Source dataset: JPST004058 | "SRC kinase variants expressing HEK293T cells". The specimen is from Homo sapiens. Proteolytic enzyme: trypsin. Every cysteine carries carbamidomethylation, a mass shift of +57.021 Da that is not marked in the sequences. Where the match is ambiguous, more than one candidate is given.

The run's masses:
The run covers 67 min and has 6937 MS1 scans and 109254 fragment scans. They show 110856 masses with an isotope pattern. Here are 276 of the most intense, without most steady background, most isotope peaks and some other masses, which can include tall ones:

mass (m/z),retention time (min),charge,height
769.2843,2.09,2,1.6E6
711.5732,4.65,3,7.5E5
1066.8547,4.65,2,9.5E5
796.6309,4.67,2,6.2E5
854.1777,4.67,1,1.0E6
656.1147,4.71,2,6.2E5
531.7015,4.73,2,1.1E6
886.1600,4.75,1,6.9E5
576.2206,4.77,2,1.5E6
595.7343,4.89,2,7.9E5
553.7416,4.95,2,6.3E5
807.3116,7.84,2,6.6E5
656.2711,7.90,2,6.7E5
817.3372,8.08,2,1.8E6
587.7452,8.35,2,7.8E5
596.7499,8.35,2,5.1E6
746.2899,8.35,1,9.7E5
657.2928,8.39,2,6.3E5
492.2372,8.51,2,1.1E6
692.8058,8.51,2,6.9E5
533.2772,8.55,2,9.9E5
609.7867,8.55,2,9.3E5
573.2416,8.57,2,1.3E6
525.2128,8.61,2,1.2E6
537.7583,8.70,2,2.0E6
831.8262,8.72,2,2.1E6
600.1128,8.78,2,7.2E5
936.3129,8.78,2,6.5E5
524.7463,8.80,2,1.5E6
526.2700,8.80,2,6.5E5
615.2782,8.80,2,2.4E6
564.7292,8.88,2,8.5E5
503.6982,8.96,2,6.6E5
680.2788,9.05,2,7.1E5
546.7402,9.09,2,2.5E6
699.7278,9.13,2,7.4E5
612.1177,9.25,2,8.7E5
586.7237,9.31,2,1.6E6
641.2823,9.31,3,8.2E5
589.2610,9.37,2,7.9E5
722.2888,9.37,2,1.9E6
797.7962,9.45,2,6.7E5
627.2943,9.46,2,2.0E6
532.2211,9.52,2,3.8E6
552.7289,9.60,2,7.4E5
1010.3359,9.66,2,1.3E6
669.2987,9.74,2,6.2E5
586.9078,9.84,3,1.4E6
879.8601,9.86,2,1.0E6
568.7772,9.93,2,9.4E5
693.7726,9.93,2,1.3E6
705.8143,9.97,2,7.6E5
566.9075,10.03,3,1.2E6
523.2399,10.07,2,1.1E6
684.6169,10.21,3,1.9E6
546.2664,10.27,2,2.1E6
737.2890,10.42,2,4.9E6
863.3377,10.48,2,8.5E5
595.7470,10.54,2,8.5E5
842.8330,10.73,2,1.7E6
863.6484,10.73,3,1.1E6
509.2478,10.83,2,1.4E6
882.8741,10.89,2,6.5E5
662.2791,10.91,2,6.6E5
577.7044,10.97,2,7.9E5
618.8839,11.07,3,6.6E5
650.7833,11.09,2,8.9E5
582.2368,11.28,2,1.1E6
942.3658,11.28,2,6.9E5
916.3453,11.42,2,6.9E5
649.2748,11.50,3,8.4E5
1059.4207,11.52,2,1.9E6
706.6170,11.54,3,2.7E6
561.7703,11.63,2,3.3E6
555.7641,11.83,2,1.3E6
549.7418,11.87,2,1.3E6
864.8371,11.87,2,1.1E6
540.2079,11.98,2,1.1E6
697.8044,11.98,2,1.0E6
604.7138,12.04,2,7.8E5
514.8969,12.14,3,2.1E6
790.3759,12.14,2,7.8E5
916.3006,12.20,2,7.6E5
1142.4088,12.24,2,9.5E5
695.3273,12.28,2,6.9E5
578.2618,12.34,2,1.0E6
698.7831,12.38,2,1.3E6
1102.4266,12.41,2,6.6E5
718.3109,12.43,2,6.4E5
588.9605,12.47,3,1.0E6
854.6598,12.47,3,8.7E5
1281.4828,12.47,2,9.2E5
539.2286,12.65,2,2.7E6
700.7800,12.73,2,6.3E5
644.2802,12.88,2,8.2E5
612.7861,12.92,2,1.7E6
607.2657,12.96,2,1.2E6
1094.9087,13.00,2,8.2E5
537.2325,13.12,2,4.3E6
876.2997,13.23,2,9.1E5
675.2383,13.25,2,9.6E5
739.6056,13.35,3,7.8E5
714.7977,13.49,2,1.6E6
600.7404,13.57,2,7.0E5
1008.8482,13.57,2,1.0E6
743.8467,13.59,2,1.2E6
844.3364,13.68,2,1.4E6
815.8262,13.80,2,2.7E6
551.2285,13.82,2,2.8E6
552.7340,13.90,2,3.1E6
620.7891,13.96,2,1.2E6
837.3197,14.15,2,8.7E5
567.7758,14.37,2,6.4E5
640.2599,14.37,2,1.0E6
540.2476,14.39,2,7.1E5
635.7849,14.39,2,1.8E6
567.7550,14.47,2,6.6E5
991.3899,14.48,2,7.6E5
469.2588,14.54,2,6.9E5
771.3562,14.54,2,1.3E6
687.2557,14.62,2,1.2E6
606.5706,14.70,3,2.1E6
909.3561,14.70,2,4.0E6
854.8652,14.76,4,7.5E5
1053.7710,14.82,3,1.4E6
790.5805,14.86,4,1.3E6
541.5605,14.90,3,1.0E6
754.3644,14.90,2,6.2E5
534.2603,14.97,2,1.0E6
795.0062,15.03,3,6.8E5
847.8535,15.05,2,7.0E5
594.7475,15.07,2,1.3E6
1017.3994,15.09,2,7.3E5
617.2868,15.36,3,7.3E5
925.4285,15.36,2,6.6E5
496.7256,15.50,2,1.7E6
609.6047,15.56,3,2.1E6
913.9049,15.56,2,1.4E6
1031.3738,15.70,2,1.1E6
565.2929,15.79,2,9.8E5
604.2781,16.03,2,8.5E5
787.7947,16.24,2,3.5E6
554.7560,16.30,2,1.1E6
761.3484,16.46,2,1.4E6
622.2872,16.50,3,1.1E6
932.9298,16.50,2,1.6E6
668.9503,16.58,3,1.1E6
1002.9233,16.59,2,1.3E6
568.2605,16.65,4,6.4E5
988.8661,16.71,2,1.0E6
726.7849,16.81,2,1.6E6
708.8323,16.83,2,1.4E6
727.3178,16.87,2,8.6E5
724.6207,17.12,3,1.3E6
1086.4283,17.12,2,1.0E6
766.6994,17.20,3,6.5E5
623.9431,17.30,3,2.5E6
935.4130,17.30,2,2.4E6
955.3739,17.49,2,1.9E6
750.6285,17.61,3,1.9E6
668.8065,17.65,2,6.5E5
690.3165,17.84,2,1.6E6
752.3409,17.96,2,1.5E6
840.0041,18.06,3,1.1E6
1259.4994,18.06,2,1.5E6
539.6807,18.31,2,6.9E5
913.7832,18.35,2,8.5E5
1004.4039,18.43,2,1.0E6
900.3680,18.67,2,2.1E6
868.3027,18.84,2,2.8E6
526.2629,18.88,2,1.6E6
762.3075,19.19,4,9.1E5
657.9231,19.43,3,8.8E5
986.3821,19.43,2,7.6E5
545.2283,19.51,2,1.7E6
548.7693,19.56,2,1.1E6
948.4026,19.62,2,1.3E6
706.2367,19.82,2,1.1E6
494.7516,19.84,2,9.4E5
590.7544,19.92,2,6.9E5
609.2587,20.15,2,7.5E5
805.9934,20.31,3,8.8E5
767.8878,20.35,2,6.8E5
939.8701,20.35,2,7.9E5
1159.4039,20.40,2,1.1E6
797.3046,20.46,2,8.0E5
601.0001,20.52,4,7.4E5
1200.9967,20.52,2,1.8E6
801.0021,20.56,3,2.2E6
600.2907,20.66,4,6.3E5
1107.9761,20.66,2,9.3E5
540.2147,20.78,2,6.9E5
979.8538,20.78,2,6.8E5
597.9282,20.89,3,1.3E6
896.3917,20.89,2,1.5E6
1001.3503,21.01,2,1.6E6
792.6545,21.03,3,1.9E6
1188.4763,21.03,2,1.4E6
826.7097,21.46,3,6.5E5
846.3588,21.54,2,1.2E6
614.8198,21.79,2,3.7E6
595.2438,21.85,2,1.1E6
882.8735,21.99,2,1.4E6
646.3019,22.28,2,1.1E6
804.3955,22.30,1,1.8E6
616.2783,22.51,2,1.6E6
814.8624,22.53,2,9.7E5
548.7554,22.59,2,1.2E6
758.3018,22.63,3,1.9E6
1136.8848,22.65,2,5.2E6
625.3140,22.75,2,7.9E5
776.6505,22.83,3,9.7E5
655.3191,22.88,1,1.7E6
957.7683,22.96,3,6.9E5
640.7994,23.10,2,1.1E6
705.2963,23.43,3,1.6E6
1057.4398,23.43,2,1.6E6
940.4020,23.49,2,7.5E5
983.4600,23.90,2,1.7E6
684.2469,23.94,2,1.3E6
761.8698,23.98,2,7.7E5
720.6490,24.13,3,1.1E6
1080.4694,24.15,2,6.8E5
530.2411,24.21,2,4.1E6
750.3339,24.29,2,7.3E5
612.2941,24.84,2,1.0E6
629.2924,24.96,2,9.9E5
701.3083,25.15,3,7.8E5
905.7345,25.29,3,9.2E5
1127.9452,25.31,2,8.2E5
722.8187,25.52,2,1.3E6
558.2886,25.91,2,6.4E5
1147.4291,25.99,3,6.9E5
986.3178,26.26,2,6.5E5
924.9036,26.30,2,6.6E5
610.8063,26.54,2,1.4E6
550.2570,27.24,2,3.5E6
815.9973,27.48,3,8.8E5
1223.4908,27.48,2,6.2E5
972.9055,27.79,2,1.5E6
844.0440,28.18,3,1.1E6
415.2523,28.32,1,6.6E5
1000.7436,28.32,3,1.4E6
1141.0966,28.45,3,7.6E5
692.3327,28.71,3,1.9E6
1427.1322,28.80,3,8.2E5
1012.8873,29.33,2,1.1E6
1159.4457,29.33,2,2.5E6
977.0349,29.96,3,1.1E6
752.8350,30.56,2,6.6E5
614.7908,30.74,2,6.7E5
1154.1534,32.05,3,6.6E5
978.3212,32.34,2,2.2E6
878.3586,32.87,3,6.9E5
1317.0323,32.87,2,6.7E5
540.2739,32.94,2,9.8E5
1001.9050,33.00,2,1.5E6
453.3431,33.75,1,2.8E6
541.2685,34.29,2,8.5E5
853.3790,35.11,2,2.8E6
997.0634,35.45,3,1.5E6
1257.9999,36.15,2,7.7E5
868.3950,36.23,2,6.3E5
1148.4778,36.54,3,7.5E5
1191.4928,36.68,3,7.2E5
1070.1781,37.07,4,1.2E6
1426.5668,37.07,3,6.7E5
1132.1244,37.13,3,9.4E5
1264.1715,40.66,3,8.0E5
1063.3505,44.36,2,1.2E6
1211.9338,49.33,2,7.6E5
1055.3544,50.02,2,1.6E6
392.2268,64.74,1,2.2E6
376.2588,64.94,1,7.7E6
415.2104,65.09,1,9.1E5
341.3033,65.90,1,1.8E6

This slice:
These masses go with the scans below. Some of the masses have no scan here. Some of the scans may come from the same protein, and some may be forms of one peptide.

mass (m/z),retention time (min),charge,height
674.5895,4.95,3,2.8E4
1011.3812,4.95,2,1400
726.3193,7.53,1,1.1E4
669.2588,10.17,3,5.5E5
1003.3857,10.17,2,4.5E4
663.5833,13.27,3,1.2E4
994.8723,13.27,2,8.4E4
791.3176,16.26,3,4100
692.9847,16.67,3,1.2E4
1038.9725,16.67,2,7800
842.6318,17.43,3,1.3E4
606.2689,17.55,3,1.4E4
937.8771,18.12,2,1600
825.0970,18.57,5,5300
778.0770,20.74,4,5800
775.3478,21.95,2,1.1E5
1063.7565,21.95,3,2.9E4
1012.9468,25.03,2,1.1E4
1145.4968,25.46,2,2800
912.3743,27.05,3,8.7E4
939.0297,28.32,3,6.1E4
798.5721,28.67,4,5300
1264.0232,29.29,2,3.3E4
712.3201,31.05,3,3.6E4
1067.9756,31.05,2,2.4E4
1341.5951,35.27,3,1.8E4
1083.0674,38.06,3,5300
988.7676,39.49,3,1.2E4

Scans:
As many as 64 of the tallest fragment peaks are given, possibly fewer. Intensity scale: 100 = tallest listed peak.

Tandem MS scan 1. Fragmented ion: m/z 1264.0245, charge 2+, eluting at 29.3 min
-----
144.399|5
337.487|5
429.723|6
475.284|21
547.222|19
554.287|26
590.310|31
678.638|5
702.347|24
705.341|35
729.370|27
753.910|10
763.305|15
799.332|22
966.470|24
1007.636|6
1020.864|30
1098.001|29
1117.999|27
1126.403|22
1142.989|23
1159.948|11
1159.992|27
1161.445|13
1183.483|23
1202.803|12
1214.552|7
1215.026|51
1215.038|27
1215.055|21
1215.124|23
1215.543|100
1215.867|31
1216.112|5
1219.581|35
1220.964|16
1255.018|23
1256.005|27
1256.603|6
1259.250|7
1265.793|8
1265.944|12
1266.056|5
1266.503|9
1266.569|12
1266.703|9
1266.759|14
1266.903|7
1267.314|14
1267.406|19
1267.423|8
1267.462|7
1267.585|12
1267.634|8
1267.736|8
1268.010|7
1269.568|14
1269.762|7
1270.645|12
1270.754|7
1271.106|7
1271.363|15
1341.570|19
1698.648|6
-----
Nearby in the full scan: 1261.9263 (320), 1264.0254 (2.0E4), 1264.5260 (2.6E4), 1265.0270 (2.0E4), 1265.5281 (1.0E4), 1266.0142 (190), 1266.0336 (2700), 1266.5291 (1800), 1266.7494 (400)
Annotation: y(4) = 475.28, y(5) +D = 590.31, y(6) +D = 705.34, y(8) +FN = 966.47, b(7) = 799.33, precursor-H3PO4^2+ = 1215.04, precursor-H2O^2+ = 1255.02
Candidate peptides:
#1 KLSSSS[Phospho]EPYEEDEFNDDQSIK: 25%
#2 KLSS[Phospho]SSEPYEEDEFNDDQSIK: 20%
#3 KLS[Phospho]SSSEPYEEDEFNDDQSIK: 20%
#4 KLSSS[Phospho]SEPYEEDEFNDDQSIK: 20%
The fragments leave the site open.

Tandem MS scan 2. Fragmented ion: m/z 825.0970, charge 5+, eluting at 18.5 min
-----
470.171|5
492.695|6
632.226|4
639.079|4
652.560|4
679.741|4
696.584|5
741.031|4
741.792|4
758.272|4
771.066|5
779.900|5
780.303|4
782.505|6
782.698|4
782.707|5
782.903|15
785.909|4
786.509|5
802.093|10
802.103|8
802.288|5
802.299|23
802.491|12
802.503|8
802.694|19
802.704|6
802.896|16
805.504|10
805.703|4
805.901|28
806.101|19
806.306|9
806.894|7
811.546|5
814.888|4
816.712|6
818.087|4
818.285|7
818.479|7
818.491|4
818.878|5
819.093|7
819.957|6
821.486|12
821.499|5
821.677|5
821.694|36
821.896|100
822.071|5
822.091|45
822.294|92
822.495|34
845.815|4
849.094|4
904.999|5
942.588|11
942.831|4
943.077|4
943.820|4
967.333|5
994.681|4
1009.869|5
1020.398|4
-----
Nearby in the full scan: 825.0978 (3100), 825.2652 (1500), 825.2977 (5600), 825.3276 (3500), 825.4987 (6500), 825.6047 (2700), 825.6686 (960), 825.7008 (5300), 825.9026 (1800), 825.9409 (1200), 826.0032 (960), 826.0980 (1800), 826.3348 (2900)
Annotation: -
Candidate peptides: unassigned

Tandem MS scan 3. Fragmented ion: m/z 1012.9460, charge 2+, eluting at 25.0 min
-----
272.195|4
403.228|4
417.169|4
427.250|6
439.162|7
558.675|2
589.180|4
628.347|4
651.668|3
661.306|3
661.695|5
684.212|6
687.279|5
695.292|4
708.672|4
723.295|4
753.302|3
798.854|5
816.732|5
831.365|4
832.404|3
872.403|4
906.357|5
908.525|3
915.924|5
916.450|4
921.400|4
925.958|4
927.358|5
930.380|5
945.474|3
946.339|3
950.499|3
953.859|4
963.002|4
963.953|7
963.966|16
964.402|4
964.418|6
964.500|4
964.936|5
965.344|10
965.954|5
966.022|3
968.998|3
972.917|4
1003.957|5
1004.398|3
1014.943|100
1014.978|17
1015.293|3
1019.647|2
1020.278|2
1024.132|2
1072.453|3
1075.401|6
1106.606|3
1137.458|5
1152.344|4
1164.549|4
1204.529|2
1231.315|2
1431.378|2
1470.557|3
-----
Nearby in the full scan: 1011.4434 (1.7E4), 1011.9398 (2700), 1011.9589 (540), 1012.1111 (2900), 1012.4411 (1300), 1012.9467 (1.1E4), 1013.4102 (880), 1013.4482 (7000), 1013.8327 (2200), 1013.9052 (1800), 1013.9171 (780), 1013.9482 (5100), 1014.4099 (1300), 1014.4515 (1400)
Annotation: y(3) +S[Phospho]PR = 439.16, y(8) = 1075.40, b(9) = 950.50, b(10) +R = 1106.61, precursor-H3PO4^2+ = 963.95, precursor-H2O^2+ = 1003.96
Candidate peptides:
#1 SVPVNNLPERS[Phospho]PTDS[Phospho]PR: 50%
#2 SVPVNNLPERSPT[Phospho]DS[Phospho]PR: 5%
The fragments leave the site open.

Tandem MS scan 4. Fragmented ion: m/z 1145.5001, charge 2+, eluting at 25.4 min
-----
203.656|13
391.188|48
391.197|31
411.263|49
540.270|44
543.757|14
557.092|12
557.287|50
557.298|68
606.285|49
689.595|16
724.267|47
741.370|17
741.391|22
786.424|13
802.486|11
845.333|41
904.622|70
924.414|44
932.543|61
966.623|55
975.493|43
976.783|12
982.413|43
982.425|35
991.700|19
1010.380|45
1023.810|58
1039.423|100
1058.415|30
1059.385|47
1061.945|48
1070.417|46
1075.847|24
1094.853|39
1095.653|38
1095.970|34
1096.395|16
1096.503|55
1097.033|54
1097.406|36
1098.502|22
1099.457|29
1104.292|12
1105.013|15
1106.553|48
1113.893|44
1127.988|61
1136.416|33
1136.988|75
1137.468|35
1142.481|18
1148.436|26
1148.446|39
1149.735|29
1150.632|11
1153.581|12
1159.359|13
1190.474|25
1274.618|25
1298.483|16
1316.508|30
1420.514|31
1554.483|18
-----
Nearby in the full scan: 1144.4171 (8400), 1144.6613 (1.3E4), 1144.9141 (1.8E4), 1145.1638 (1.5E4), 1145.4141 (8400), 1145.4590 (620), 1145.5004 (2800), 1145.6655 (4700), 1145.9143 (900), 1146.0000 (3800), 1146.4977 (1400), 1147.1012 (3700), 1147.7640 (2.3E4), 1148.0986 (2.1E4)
Annotation: y(3) +ESR = 391.20, y(5) +NT = 606.29, y(9) = 1058.42, y(18)^2+ = 1039.42, y(19)^2+ +L = 1095.97, b(5) = 557.30, b(7) +PS = 741.37, b(9) +SF = 975.49, y(11)-NH3 = 1298.48, b(5)-NH3 = 540.27, precursor-H3PO4^2+ = 1096.50, precursor-NH3^2+ = 1136.99
Candidate peptides:
#1 VLSQEPSSFQES[Phospho]PSTNTESR: 80%
#2 VLSQEPSSFQESPS[Phospho]TNTESR: 5%
The fragments leave the site open.

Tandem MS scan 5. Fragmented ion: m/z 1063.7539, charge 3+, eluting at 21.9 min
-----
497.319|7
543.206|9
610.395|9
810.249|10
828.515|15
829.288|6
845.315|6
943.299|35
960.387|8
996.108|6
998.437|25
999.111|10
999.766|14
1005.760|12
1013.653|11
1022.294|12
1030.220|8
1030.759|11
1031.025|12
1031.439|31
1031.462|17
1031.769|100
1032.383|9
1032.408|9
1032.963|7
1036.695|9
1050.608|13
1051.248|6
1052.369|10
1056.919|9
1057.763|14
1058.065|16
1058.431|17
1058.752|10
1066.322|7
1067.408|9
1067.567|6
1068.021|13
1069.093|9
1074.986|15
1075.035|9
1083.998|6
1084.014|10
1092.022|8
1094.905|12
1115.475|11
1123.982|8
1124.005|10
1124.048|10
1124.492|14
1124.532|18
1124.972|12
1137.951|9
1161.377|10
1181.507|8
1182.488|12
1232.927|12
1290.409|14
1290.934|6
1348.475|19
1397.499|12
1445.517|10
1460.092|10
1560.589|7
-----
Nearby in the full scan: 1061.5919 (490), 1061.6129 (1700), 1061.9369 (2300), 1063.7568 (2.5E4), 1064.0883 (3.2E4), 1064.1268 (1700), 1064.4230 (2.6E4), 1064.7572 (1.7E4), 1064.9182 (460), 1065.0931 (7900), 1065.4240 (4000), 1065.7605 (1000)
Annotation: y(4) = 497.32, y(5) +L = 610.40, y(12) = 1560.59, y(18)^2+ = 1123.98, y(19)^2+ +D = 1181.51, b(8) = 943.30, b(19)^2+ = 1161.38, b(21)^2+ +EE = 1290.41, y(18)-H3PO4^2+ = 1074.99, y(18)-NH3^2+ = 1115.48, b(7)-H2O = 810.25, b(8)-H3PO4 = 845.32, precursor-H2O^3+ = 1057.76, precursor-NH3^3+ = 1058.07, y(18)^2+ 13C = 1124.49
Candidate peptides:
#1 IS[Phospho]DSESEDPPRHQAS[Phospho]DS[Phospho]ENEELPKPR: 25%
#2 ISDS[Phospho]ESEDPPRHQAS[Phospho]DS[Phospho]ENEELPKPR: 20%
#3 ISDSES[Phospho]EDPPRHQAS[Phospho]DS[Phospho]ENEELPKPR: 10%
The fragments leave the site open.

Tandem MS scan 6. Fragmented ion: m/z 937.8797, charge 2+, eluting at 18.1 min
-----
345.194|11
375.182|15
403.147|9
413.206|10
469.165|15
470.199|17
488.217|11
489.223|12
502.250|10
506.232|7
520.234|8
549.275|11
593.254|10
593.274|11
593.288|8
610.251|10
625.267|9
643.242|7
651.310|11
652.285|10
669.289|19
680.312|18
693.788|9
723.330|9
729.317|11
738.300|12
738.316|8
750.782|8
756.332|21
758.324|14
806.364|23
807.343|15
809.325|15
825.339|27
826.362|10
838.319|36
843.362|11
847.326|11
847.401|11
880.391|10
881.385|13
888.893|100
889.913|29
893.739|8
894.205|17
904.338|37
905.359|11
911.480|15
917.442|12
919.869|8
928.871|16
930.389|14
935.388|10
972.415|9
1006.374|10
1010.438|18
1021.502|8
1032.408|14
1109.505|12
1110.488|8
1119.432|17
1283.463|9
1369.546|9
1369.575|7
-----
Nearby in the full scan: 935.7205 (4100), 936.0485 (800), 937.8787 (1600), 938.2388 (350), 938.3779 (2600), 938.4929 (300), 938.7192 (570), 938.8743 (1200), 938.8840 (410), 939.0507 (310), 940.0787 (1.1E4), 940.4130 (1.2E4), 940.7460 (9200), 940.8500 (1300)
Annotation: y(6) = 593.29, y(7) +S = 680.31, y(8) +S[Phospho] = 847.33, y(9) +G = 904.34, y(10) +Q = 1032.41, y(11) +S = 1119.43, y(13) +YS = 1369.55, y(14)^2+ +M = 750.78, b(4) = 375.18, b(5) +M = 506.23, b(6) +Y = 669.29, b(7) +S = 756.33, b(8) +S = 843.36, y(9)-H3PO4 = 806.36, b(5)-H2O = 488.22, b(7)-H2O = 738.32, b(8)-H2O = 825.34, b(10)-H2O = 1010.44, precursor-H3PO4^2+ = 888.89, precursor-H2O^2+ = 928.87
Candidate peptides:
#1 LSSSMYSSQGS[Phospho]SGSSQSK: 60%
#2 LSSSMYSSQGSS[Phospho]GSSQSK: 25%
The fragments leave the site open.

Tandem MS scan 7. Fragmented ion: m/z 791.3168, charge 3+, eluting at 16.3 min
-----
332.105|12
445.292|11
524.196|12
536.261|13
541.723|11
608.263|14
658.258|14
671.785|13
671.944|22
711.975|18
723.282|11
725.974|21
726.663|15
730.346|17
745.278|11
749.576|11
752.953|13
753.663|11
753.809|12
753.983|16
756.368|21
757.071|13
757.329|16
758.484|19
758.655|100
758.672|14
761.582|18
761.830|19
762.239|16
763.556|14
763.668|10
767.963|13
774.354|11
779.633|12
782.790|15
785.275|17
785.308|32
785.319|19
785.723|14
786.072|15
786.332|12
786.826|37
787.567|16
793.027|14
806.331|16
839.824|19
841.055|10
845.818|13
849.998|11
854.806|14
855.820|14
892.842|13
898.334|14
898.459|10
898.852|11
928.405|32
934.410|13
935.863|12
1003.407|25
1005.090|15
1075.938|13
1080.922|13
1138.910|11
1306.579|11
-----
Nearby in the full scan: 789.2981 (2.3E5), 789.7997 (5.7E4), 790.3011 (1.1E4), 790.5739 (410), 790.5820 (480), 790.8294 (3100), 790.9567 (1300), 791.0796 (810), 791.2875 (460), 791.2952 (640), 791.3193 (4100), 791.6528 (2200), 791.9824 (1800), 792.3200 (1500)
Annotation: y(10) = 928.41, y(16)^2+ = 782.79, y(18)^2+ +SG = 854.81, y(19)^2+ +S = 898.33, y(21)^2+ +PI = 1003.41, y(18)-H2O^2+ = 845.82, b(10)-H2O = 934.41, b(13)-H3PO4^2+ = 608.26, precursor-H3PO4^3+ = 758.66, precursor-H2O^3+ = 785.31
Candidate peptides:
#1 AKS[Phospho]PISSGSGGS[Phospho]HMSGTSSSSGMK: 35%
#2 AKS[Phospho]PISSGS[Phospho]GGSHMSGTSSSSGMK: 25%
#3 AKS[Phospho]PISS[Phospho]GSGGSHMSGTSSSSGMK: 10%
#4 AKS[Phospho]PIS[Phospho]SGSGGSHMSGTSSSSGMK: 10%
The fragments leave the site open.

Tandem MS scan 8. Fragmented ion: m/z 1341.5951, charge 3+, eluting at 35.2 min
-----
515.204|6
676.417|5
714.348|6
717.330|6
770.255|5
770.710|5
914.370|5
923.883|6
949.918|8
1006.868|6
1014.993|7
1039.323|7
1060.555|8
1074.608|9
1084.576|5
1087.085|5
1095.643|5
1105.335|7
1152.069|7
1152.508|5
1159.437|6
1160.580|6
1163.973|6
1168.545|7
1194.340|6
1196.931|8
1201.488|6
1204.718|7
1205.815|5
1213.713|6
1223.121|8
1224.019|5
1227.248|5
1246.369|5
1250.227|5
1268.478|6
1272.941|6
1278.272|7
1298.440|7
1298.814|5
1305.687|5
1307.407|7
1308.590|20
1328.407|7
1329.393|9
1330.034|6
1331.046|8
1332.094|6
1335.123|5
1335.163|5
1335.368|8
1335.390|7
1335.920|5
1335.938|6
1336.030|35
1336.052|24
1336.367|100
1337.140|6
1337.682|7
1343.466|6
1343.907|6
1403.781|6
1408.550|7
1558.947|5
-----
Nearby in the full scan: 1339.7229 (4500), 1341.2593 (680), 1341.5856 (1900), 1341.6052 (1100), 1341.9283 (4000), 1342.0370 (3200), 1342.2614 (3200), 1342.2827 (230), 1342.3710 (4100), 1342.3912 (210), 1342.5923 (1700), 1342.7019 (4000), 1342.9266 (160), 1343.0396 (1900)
Annotation: -
Candidate peptides: no confident match

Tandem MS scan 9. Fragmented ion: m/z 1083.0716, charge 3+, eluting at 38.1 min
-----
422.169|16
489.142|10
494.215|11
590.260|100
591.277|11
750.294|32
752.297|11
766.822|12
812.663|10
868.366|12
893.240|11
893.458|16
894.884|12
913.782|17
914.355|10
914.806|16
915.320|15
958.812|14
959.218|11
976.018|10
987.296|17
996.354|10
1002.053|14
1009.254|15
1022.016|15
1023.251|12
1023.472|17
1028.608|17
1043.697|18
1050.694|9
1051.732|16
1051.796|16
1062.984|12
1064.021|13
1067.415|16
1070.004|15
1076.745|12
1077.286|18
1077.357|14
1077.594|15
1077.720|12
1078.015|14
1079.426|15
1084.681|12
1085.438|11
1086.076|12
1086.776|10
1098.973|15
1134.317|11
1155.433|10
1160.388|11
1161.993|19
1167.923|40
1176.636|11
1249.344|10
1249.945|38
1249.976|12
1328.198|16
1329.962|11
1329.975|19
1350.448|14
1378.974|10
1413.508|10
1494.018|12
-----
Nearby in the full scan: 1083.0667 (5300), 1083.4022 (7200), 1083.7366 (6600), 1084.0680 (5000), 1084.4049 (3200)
Annotation: y(3) +CDK = 422.17, y(5) +PA = 590.26, y(6) +C = 750.29, y(12)^2+ = 766.82, b(4) = 489.14, b(16)^2+ = 914.81, b(17)^2+ +Y = 996.35, b(20)^2+ +DDL = 1167.92, b(24)^2+ = 1413.51
Candidate peptides:
#1 DEEDGKDS[Phospho]DEAEDAELYDDLYCPACDK: 80%
#2 DEEDGKDSDEAEDAELY[Phospho]DDLYCPACDK: 10%
The fragments leave the site open.

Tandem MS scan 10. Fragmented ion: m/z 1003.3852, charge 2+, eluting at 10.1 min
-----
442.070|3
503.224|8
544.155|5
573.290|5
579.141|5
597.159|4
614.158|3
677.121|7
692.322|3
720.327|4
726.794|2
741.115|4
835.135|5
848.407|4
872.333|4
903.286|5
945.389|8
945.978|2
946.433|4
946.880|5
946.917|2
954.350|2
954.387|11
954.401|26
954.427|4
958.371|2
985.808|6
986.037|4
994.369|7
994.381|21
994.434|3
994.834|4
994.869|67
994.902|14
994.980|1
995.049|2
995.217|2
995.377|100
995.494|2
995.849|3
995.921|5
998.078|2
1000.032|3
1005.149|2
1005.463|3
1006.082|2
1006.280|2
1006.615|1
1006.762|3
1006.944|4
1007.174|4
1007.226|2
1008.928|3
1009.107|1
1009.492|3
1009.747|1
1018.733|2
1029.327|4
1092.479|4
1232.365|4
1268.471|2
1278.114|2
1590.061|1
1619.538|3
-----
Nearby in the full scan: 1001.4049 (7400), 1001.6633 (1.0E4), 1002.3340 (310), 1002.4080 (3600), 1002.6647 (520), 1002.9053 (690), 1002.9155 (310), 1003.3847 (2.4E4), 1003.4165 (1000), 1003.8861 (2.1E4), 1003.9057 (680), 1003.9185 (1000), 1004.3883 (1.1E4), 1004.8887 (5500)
Annotation: y(7) = 848.41, y(9) +DE = 1092.48, b(4) = 503.22, b(8) = 1029.33, b(10)-H2O = 1268.47, precursor-H3PO4^2+ = 954.40, precursor-H2O^2+ = 994.38, precursor-NH3^2+ = 994.87
Candidate peptides:
#1 QKMDS[Phospho]DEDEKEGEEEK: 90%

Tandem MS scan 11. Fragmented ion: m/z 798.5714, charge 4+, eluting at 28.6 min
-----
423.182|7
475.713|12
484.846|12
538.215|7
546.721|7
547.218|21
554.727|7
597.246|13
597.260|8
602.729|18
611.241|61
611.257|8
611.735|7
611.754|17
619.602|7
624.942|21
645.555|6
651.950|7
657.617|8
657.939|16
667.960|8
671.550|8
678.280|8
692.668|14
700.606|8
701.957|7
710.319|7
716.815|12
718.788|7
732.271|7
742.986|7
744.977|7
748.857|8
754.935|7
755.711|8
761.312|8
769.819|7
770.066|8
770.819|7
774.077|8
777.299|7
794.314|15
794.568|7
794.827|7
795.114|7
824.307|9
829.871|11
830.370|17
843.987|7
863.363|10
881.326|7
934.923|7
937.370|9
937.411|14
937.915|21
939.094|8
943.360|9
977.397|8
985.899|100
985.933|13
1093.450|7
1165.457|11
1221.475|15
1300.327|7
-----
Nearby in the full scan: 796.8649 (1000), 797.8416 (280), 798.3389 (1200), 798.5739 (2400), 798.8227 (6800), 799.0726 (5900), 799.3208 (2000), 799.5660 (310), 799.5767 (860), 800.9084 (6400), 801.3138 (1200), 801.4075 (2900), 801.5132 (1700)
Annotation: y(15)^2+ = 937.37, y(16)^2+ +P = 985.90, y(17)^3+ +E = 700.61, b(8) = 863.36, b(9) +N = 977.40, b(10)^2+ +D = 546.72, b(11) +E = 1221.48, b(11)^2+ = 611.24, b(15)^2+ = 829.87, b(8)-H2O^2+ = 423.18, b(11)-NH3^2+ = 602.73, precursor-H3PO4^4+ = 774.08, precursor-NH3^4+ = 794.31, precursor-NH3^4+ 13C = 794.57, b(15)^2+ 13C = 830.37
Candidate peptides:
#1 GHHVTDSENDEPLNLNAS[Phospho]DSES[Phospho]EELHR: 20%
#2 GHHVTDSENDEPLNLNASDS[Phospho]ES[Phospho]EELHR: 20%
#3 GHHVTDSENDEPLNLNAS[Phospho]DS[Phospho]ESEELHR: 15%
The fragments leave the site open.

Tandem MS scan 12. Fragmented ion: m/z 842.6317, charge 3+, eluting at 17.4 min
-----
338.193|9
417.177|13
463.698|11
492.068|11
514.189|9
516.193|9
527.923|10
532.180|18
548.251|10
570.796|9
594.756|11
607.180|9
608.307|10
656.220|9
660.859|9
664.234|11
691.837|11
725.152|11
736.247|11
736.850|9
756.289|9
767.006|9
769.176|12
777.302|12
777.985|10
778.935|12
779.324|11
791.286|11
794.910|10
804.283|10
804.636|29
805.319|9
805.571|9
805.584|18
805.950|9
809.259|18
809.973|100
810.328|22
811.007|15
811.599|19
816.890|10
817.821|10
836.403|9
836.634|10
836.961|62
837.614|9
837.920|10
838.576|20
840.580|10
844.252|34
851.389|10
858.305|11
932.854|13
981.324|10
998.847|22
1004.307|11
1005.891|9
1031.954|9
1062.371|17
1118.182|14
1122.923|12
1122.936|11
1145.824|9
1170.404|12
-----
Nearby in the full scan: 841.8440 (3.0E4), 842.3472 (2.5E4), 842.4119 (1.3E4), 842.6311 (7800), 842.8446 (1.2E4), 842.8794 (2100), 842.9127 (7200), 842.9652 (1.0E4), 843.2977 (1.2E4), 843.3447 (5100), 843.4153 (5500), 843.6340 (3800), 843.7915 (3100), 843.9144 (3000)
Annotation: y(16)^2+ = 1062.37, y(18)^2+ +DT = 1170.40, b(5) = 532.18, b(7) +MQ = 791.29, precursor-H3PO4^3+ = 809.97, precursor-H2O^3+ = 836.63, precursor-NH3^3+ = 836.96
Candidate peptides:
#1 GEDTEMQNDSFHS[Phospho]DS[Phospho]HMDRK: 30%
#2 GEDTEMQNDS[Phospho]FHS[Phospho]DSHMDRK: 15%
#3 GEDTEMQNDS[Phospho]FHSDS[Phospho]HMDRK: 15%
The fragments leave the site open.

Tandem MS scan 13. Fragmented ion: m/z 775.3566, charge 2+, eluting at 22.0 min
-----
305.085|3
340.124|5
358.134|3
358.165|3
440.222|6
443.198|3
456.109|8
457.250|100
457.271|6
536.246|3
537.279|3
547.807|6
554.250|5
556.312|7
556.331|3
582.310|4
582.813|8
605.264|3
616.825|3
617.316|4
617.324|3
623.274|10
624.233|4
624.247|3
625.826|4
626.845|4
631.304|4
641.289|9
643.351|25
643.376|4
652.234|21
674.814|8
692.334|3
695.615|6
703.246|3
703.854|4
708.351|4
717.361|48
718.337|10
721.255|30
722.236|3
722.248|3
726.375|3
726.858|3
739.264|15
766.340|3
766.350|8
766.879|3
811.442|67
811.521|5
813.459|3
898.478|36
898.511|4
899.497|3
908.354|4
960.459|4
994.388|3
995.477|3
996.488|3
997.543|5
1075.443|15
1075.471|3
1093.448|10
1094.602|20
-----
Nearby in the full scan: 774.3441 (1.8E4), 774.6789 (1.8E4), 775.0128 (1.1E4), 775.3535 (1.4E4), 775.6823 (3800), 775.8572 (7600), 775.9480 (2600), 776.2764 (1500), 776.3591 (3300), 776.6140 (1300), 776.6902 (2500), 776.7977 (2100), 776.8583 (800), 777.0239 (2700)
Annotation: y(4) = 457.25, y(5) +V = 556.31, y(6) +S = 643.35, y(8) +PA = 811.44, y(9) +S = 898.48, y(10) +V = 997.54, y(11) +P = 1094.60, y(11)^2+ = 547.81, y(12)^2+ +S[Phospho] = 631.30, y(13)^2+ +S = 674.81, y(14)^2+ +S = 718.34, b(4) = 456.11, b(6) +PV = 652.23, b(7) +S = 739.26, b(10) +PAS = 994.39, b(11) +V = 1093.45, y(4)-NH3 = 440.22, y(12)-H3PO4^2+ = 582.31, y(13)-H3PO4^2+ = 625.83, b(4)-H3PO4 = 358.13, b(6)-H3PO4 = 554.25, b(7)-H3PO4 = 641.29, b(7)-H2O = 721.26, b(7)-NH3 = 722.24, b(11)-H3PO4 = 995.48, b(11)-H2O = 1075.44, precursor-H3PO4^2+ = 726.38, precursor-H2O^2+ = 766.35, b(11)-H3PO4 13C = 996.49
Candidate peptides:
#1 NSSS[Phospho]PVSPASVPGQR: 98%

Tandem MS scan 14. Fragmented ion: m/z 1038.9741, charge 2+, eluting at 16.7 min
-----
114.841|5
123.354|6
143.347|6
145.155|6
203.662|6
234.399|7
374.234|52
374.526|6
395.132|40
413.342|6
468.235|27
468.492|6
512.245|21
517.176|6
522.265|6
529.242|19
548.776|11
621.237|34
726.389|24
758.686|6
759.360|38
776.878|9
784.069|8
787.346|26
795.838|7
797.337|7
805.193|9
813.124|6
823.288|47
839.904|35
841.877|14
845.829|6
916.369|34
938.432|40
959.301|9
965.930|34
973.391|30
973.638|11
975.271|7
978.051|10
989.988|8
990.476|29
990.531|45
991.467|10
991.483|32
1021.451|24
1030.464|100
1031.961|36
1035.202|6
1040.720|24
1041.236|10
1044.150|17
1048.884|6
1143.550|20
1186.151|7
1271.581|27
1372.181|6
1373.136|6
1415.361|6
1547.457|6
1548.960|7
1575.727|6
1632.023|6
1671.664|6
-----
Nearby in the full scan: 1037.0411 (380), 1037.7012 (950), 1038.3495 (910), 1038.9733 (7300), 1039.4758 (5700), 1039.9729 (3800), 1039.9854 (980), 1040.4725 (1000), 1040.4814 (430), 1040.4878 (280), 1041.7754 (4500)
Annotation: y(3) +QVK = 374.23, y(6) +SQH = 726.39, y(11) = 1271.58, y(16)^2+ = 938.43, b(16)^2+ = 916.37, b(17)^2+ +V = 965.93, y(15)-H3PO4^2+ = 839.90, b(5)-H3PO4 = 512.25, precursor-H3PO4^2+ = 989.99, precursor-NH3^2+ = 1030.46
Candidate peptides:
#1 NSVQT[Phospho]PVENSTNSQHQVK: 85%

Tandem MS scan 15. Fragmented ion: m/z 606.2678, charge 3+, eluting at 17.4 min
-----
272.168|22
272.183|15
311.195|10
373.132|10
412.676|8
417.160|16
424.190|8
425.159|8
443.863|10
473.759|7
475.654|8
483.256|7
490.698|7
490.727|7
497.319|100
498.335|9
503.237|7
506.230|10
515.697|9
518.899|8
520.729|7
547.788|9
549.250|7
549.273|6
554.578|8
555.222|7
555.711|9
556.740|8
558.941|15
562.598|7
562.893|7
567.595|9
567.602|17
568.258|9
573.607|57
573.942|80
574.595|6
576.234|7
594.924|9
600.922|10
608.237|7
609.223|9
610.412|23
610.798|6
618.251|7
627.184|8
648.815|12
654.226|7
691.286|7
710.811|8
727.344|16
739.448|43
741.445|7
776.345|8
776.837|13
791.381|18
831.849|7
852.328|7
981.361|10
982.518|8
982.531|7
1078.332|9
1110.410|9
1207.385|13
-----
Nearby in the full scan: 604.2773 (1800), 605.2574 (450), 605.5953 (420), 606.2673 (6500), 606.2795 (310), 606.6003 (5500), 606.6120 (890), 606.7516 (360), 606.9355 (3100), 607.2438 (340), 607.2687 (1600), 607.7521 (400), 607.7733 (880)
Annotation: y(2) +PR = 272.17, y(4) +PK = 497.32, y(5) +L = 610.41, y(6) +E = 739.45, y(8) +NE = 982.53, y(13)^2+ = 776.35, b(4) = 424.19, b(9) = 1078.33, b(10) +E = 1207.39, y(8)-NH3^2+ = 483.26, y(13)-H3PO4^2+ = 727.34, y(14)-H3PO4^2+ = 791.38, y(14)-NH3^2+ = 831.85, b(6)-H3PO4 = 608.24, b(9)-H3PO4^2+ = 490.70, precursor-H3PO4^3+ = 573.61, internal ENE = 373.13, precursor-H3PO4^3+ 13C = 573.94
Candidate peptides:
#1 HQASDS[Phospho]ENEELPKPR: 70%
#2 HQAS[Phospho]DSENEELPKPR: 25%
The fragments leave the site open.

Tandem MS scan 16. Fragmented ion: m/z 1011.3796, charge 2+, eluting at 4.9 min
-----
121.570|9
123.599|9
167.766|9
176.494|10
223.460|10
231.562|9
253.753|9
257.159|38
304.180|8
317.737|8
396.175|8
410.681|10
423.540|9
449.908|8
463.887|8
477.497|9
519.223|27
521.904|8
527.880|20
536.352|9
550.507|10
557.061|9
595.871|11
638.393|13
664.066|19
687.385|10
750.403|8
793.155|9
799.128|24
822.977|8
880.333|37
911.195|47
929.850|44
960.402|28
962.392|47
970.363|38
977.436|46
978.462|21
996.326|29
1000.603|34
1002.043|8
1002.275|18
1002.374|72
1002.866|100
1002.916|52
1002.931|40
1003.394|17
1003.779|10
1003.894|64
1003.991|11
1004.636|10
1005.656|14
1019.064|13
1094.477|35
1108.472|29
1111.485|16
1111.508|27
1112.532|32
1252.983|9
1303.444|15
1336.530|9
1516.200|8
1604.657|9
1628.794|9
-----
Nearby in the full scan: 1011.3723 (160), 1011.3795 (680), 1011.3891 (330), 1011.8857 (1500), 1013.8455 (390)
Annotation: y(8) = 977.44, y(11) +DED = 1336.53, b(2) +QK = 257.16, b(4) +M[Oxidation]D = 519.22, y(8)-NH3 = 960.40, precursor-H3PO4^2+ = 962.39, precursor-H2O^2+ = 1002.37, precursor-NH3^2+ = 1002.87
Candidate peptides:
#1 QKM[Oxidation]DS[Phospho]DEDEKEGEEEK: 90%

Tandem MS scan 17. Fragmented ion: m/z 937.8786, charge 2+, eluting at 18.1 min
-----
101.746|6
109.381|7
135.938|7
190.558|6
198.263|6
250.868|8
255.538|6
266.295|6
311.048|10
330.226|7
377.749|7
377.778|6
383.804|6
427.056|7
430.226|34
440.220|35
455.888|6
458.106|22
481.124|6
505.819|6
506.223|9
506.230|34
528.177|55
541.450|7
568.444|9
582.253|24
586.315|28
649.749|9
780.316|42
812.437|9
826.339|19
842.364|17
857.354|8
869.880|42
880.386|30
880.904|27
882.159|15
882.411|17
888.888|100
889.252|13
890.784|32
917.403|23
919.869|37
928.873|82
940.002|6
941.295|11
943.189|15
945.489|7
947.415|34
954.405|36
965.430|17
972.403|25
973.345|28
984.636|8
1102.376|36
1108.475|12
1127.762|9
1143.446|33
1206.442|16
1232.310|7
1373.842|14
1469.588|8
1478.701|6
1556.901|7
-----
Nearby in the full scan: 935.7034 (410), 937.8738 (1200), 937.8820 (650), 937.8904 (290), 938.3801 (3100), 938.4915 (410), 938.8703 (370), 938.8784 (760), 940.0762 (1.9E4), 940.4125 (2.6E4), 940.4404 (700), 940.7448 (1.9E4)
Annotation: y(12) = 1206.44, b(5) = 506.23, y(12)-H3PO4 = 1108.48, b(9)-NH3 = 954.41, precursor-H3PO4^2+ = 888.89, precursor-H2O^2+ = 928.87
Candidate peptides:
#1 LSSSMYSSQGSSGSSQS[Phospho]K: 30%
#2 LSSSMYSSQGSSGSS[Phospho]QSK: 10%
#3 LSSSMYSSQGS[Phospho]SGSSQSK: 5%
#4 LSSSMYSSQGSSGS[Phospho]SQSK: 5%
The fragments leave the site open.

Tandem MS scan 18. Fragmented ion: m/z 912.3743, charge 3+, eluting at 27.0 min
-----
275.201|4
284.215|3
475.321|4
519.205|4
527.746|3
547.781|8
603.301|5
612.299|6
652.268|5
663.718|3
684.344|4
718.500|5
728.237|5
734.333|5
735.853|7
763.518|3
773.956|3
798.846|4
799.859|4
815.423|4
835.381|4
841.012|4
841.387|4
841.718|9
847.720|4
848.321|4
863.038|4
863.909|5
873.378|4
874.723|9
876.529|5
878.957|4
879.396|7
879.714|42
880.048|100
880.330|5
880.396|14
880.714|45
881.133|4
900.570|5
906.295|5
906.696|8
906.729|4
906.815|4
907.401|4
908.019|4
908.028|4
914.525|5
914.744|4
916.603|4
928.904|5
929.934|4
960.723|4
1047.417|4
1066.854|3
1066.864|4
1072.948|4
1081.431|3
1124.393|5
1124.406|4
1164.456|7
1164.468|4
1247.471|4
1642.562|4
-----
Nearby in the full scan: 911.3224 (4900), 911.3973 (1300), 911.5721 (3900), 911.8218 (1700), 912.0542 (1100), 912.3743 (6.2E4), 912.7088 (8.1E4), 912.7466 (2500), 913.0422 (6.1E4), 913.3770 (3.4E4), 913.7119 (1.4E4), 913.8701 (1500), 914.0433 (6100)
Annotation: y(4) = 475.32, y(9)^2+ = 547.78, y(10)^2+ +E = 612.30, y(12)^2+ +ED = 734.33, y(13)^2+ +E = 798.85, y(14)^2+ +Y = 880.40, y(15)^2+ +P = 928.90, y(20)^2+ = 1247.47, b(17)^2+ = 1066.86, y(7)-H2O = 815.42, y(10)-H2O^2+ = 603.30, b(6)-H3PO4 = 652.27, precursor-H3PO4^3+ = 879.71, precursor-NH3^3+ = 906.70, internal EPYE = 519.21, precursor-H3PO4^3+ 13C = 880.05
Candidate peptides:
#1 KLS[Phospho]SSS[Phospho]EPYEEDEFNDDQSIKK: 25%
#2 KLSS[Phospho]SS[Phospho]EPYEEDEFNDDQSIKK: 25%
#3 KLSSS[Phospho]S[Phospho]EPYEEDEFNDDQSIKK: 20%
#4 KLSS[Phospho]S[Phospho]SEPYEEDEFNDDQSIKK: 5%
The fragments leave the site open.

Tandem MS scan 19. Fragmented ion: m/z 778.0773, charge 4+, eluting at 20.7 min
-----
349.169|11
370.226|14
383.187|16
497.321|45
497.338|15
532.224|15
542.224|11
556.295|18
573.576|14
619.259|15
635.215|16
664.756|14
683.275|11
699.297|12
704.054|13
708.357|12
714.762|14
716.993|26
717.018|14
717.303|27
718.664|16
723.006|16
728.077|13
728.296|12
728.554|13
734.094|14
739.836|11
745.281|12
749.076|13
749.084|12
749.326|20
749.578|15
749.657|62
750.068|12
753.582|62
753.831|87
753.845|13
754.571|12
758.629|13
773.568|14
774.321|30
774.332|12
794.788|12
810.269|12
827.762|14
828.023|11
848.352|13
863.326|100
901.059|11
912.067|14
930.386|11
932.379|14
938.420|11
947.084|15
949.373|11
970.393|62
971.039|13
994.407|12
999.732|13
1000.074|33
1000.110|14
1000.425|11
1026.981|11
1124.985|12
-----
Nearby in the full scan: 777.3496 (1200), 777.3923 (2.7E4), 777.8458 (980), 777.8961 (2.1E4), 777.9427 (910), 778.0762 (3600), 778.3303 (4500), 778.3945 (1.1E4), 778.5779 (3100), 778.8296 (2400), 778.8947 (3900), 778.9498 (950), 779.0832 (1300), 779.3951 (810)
Annotation: y(4) = 497.32, y(6)^2+ +EL = 370.23, y(9)^2+ +ENE = 556.30, y(17)^3+ = 717.30, y(18)^3+ +P = 749.66, y(24)^3+ = 970.39, b(5) = 532.22, b(6) +S = 619.26, b(8) +ED = 863.33, b(13)^2+ = 739.84, precursor-H3PO4^4+ = 753.58, precursor-H2O^4+ = 773.57, precursor-H3PO4^4+ 13C = 753.83
Candidate peptides:
#1 ISDSESEDPPRHQAS[Phospho]DS[Phospho]ENEELPKPR: 85%

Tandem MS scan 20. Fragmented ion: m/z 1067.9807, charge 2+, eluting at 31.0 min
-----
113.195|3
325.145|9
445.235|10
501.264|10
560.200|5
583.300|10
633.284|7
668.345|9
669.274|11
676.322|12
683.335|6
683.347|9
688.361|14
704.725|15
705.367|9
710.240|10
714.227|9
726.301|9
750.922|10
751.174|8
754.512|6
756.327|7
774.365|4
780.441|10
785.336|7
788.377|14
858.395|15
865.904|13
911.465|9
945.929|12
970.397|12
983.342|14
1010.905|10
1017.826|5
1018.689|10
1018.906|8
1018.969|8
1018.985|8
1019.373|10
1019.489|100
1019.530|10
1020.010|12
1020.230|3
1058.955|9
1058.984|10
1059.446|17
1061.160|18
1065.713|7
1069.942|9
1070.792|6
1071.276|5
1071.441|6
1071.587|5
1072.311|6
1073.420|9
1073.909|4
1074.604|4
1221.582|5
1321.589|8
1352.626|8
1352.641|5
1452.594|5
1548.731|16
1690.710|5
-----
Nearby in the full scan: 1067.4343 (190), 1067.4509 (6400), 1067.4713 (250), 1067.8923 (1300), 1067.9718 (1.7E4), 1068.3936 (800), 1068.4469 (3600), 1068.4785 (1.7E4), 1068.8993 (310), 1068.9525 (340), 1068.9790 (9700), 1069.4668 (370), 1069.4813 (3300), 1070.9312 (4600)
Annotation: y(5) = 445.24, y(7) +TH = 683.35, y(13)^2+ = 676.32, y(15)^2+ +PV = 774.37, b(13) = 1452.59, b(15) +TH = 1690.71, b(9)-H3PO4 = 911.47, b(19)-H3PO4^2+ = 945.93, precursor-H3PO4^2+ = 1018.99, precursor-H2O^2+ = 1058.98, precursor-NH3^2+ = 1059.45
Candidate peptides:
#1 S[Phospho]VSSFPVPQDNVDTHPGSGK: 85%

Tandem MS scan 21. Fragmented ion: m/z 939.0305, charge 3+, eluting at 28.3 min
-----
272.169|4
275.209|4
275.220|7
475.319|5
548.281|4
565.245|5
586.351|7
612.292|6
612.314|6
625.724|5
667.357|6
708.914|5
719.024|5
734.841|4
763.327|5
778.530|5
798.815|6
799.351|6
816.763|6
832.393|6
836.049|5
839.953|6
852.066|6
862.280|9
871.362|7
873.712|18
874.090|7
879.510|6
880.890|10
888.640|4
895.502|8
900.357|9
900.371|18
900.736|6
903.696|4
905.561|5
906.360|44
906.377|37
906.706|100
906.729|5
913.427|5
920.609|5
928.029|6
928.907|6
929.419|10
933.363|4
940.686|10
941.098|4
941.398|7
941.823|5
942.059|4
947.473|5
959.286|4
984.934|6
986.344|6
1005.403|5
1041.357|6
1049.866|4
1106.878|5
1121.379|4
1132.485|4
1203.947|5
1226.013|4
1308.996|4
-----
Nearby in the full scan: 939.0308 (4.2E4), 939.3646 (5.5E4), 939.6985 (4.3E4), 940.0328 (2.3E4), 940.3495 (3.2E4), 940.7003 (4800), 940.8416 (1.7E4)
Annotation: y(2) +KK = 275.21, y(4) +SI = 475.32, y(8) = 947.47, y(10)^2+ +EF = 612.29, y(15)^2+ = 928.91, y(19)^2+ = 1203.95, y(5)-NH3 = 586.35, y(14)-H2O^2+ = 871.36, y(16)-NH3^2+ = 984.93, b(5)-H3PO4 = 565.25, b(9)-H3PO4 = 1121.38, b(10)-H3PO4^2+ = 625.72, precursor-H3PO4^3+ = 906.36, precursor-NH3^3+ = 933.36
Candidate peptides:
#1 KLS[Phospho]SS[Phospho]S[Phospho]EPYEEDEFNDDQSIKK: 25%
#2 KLS[Phospho]S[Phospho]SS[Phospho]EPYEEDEFNDDQSIKK: 20%
#3 KLSS[Phospho]S[Phospho]S[Phospho]EPYEEDEFNDDQSIKK: 15%
#4 KLS[Phospho]S[Phospho]S[Phospho]SEPYEEDEFNDDQSIKK: 5%
The fragments leave the site open.

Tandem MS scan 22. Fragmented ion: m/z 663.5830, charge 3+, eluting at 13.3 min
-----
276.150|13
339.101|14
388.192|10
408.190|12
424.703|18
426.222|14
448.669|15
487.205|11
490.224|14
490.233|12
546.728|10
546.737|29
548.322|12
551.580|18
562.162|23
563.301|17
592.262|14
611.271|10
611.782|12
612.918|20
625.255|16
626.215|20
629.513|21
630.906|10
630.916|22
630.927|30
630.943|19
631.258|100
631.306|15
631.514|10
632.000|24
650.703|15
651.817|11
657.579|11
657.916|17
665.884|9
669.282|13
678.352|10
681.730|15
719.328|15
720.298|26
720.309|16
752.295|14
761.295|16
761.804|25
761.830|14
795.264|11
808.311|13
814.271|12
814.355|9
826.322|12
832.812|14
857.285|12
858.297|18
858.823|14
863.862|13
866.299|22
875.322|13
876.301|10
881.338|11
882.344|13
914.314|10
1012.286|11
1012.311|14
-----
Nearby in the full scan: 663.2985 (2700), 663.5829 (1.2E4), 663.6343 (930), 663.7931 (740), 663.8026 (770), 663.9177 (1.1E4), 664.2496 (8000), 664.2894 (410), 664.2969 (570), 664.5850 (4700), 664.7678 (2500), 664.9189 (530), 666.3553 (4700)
Annotation: y(6) = 720.31, y(7)^2+ +K = 424.70, y(9)^2+ +DE = 546.74, y(10)^2+ +E = 611.27, y(14)^2+ = 875.32, b(8) = 1012.29, b(14)^2+ = 857.29, y(14)-H3PO4^2+ = 826.32, y(14)-H2O^2+ = 866.30, b(8)-H3PO4 = 914.31, b(9)-H2O^2+ = 562.16, b(10)-H2O^2+ = 626.22, b(14)-H3PO4^2+ = 808.31, precursor-H3PO4^3+ = 630.93, precursor-H2O^3+ = 657.58, precursor-NH3^3+ = 657.92
Candidate peptides:
#1 [Gln->pyro-Glu]-QKMDS[Phospho]DEDEKEGEEEK: 90%

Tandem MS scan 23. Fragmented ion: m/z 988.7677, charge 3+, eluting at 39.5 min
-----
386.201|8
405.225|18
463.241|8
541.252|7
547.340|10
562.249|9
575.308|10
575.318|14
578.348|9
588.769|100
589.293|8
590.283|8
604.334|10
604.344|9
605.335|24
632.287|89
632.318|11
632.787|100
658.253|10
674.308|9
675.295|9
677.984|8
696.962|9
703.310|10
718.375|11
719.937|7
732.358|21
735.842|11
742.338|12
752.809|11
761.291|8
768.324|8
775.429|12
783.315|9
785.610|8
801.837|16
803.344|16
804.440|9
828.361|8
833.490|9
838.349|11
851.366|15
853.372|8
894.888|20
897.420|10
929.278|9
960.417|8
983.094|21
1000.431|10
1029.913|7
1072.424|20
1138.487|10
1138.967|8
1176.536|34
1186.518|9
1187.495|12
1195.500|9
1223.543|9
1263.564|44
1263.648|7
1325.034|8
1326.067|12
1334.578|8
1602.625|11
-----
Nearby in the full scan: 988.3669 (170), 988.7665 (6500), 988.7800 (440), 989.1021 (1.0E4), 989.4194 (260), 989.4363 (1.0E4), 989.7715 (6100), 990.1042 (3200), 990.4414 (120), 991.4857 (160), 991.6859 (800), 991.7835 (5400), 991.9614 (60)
Annotation: y(5) = 604.33, y(6) +N = 718.38, y(10) = 1176.54, y(10)^2+ = 588.77, y(11) +S = 1263.56, y(11)^2+ = 632.29, y(21)^2+ = 1195.50, b(5) = 575.32, y(3)-H2O = 386.20, y(19)-H2O^2+ = 1072.42, y(23)-NH3^2+ = 1325.03, precursor-NH3^3+ = 983.09, y(11)^2+ 13C = 632.79
Candidate peptides:
#1 GIQYIDLS[Phospho]SDSEDVVSPNCSNTVQEK: 35%
#2 GIQYIDLSS[Phospho]DSEDVVSPNCSNTVQEK: 15%
#3 GIQYIDLSSDS[Phospho]EDVVSPNCSNTVQEK: 10%
The fragments leave the site open.

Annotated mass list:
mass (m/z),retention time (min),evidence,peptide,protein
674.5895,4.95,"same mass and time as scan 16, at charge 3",QKM[Oxidation]DS[Phospho]DEDEKEGEEEK,IWS1
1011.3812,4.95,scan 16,QKM[Oxidation]DS[Phospho]DEDEKEGEEEK,IWS1
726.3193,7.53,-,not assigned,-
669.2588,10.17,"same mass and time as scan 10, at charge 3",QKMDS[Phospho]DEDEKEGEEEK,IWS1
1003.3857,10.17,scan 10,QKMDS[Phospho]DEDEKEGEEEK,IWS1
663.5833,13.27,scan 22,[Gln->pyro-Glu]-QKMDS[Phospho]DEDEKEGEEEK,IWS1
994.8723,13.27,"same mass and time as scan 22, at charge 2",[Gln->pyro-Glu]-QKMDS[Phospho]DEDEKEGEEEK,IWS1
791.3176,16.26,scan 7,AKS[Phospho]PISSGSGGS[Phospho]HMSGTSSSSGMK (site uncertain),MED1
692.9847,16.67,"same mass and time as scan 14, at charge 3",NSVQT[Phospho]PVENSTNSQHQVK,DDX20
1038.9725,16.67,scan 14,NSVQT[Phospho]PVENSTNSQHQVK,DDX20
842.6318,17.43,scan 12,GEDTEMQNDSFHS[Phospho]DS[Phospho]HMDRK (only a guess),"IWS1, if the peptide is right"
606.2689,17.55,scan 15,HQASDS[Phospho]ENEELPKPR (site uncertain),IWS1
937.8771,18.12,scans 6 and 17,LSSSMYSSQGS[Phospho]SGSSQSK (site uncertain),MED1
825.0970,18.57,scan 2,not assigned,-
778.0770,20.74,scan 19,ISDSESEDPPRHQAS[Phospho]DS[Phospho]ENEELPKPR,IWS1
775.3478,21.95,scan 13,NSSS[Phospho]PVSPASVPGQR,IRF2BPL
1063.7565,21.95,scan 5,IS[Phospho]DSESEDPPRHQAS[Phospho]DS[Phospho]ENEELPKPR (only a guess),"IWS1, if the peptide is right"
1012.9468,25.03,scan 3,SVPVNNLPERS[Phospho]PTDS[Phospho]PR (uncertain),"CENPF, if the peptide is right"
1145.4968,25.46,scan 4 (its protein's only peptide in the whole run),VLSQEPSSFQES[Phospho]PSTNTESR (site uncertain),CHD6 (rests on one peptide)
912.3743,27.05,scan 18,KLS[Phospho]SSS[Phospho]EPYEEDEFNDDQSIKK (only a guess),"SMARCAD1, if the peptide is right"
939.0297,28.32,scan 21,KLS[Phospho]SS[Phospho]S[Phospho]EPYEEDEFNDDQSIKK (only a guess),"SMARCAD1, if the peptide is right"
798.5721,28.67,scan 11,GHHVTDSENDEPLNLNAS[Phospho]DSES[Phospho]EELHR (only a guess),"IWS1, if the peptide is right"
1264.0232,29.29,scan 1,KLSSSS[Phospho]EPYEEDEFNDDQSIK (site uncertain),SMARCAD1
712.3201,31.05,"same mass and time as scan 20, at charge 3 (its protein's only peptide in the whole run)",S[Phospho]VSSFPVPQDNVDTHPGSGK,ATG16L1 (rests on one peptide)
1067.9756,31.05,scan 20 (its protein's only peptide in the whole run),S[Phospho]VSSFPVPQDNVDTHPGSGK,ATG16L1 (rests on one peptide)
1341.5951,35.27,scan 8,not assigned,-
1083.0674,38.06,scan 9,DEEDGKDS[Phospho]DEAEDAELYDDLYCPACDK (site uncertain),DNAJC21
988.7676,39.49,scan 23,GIQYIDLS[Phospho]SDSEDVVSPNCSNTVQEK (only a guess),"SMARCAD1, if the peptide is right"

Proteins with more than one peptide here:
- Scans 6 and 7: 2 peptides of Mediator of RNA polymerase II transcription subunit 1 (MED1, Q15648). These scans cover residues 1127-1144 and 1221-1244 of its 1581 residues. Scan 17 may belong here too.
- Scans 10, 15, 16, 19 and 22: 3 peptides of Protein IWS1 homolog (IWS1, Q96ST2). These scans cover residues 232-272 and 373-388 of its 819 residues. Scans 5, 11 and 12 may belong here too.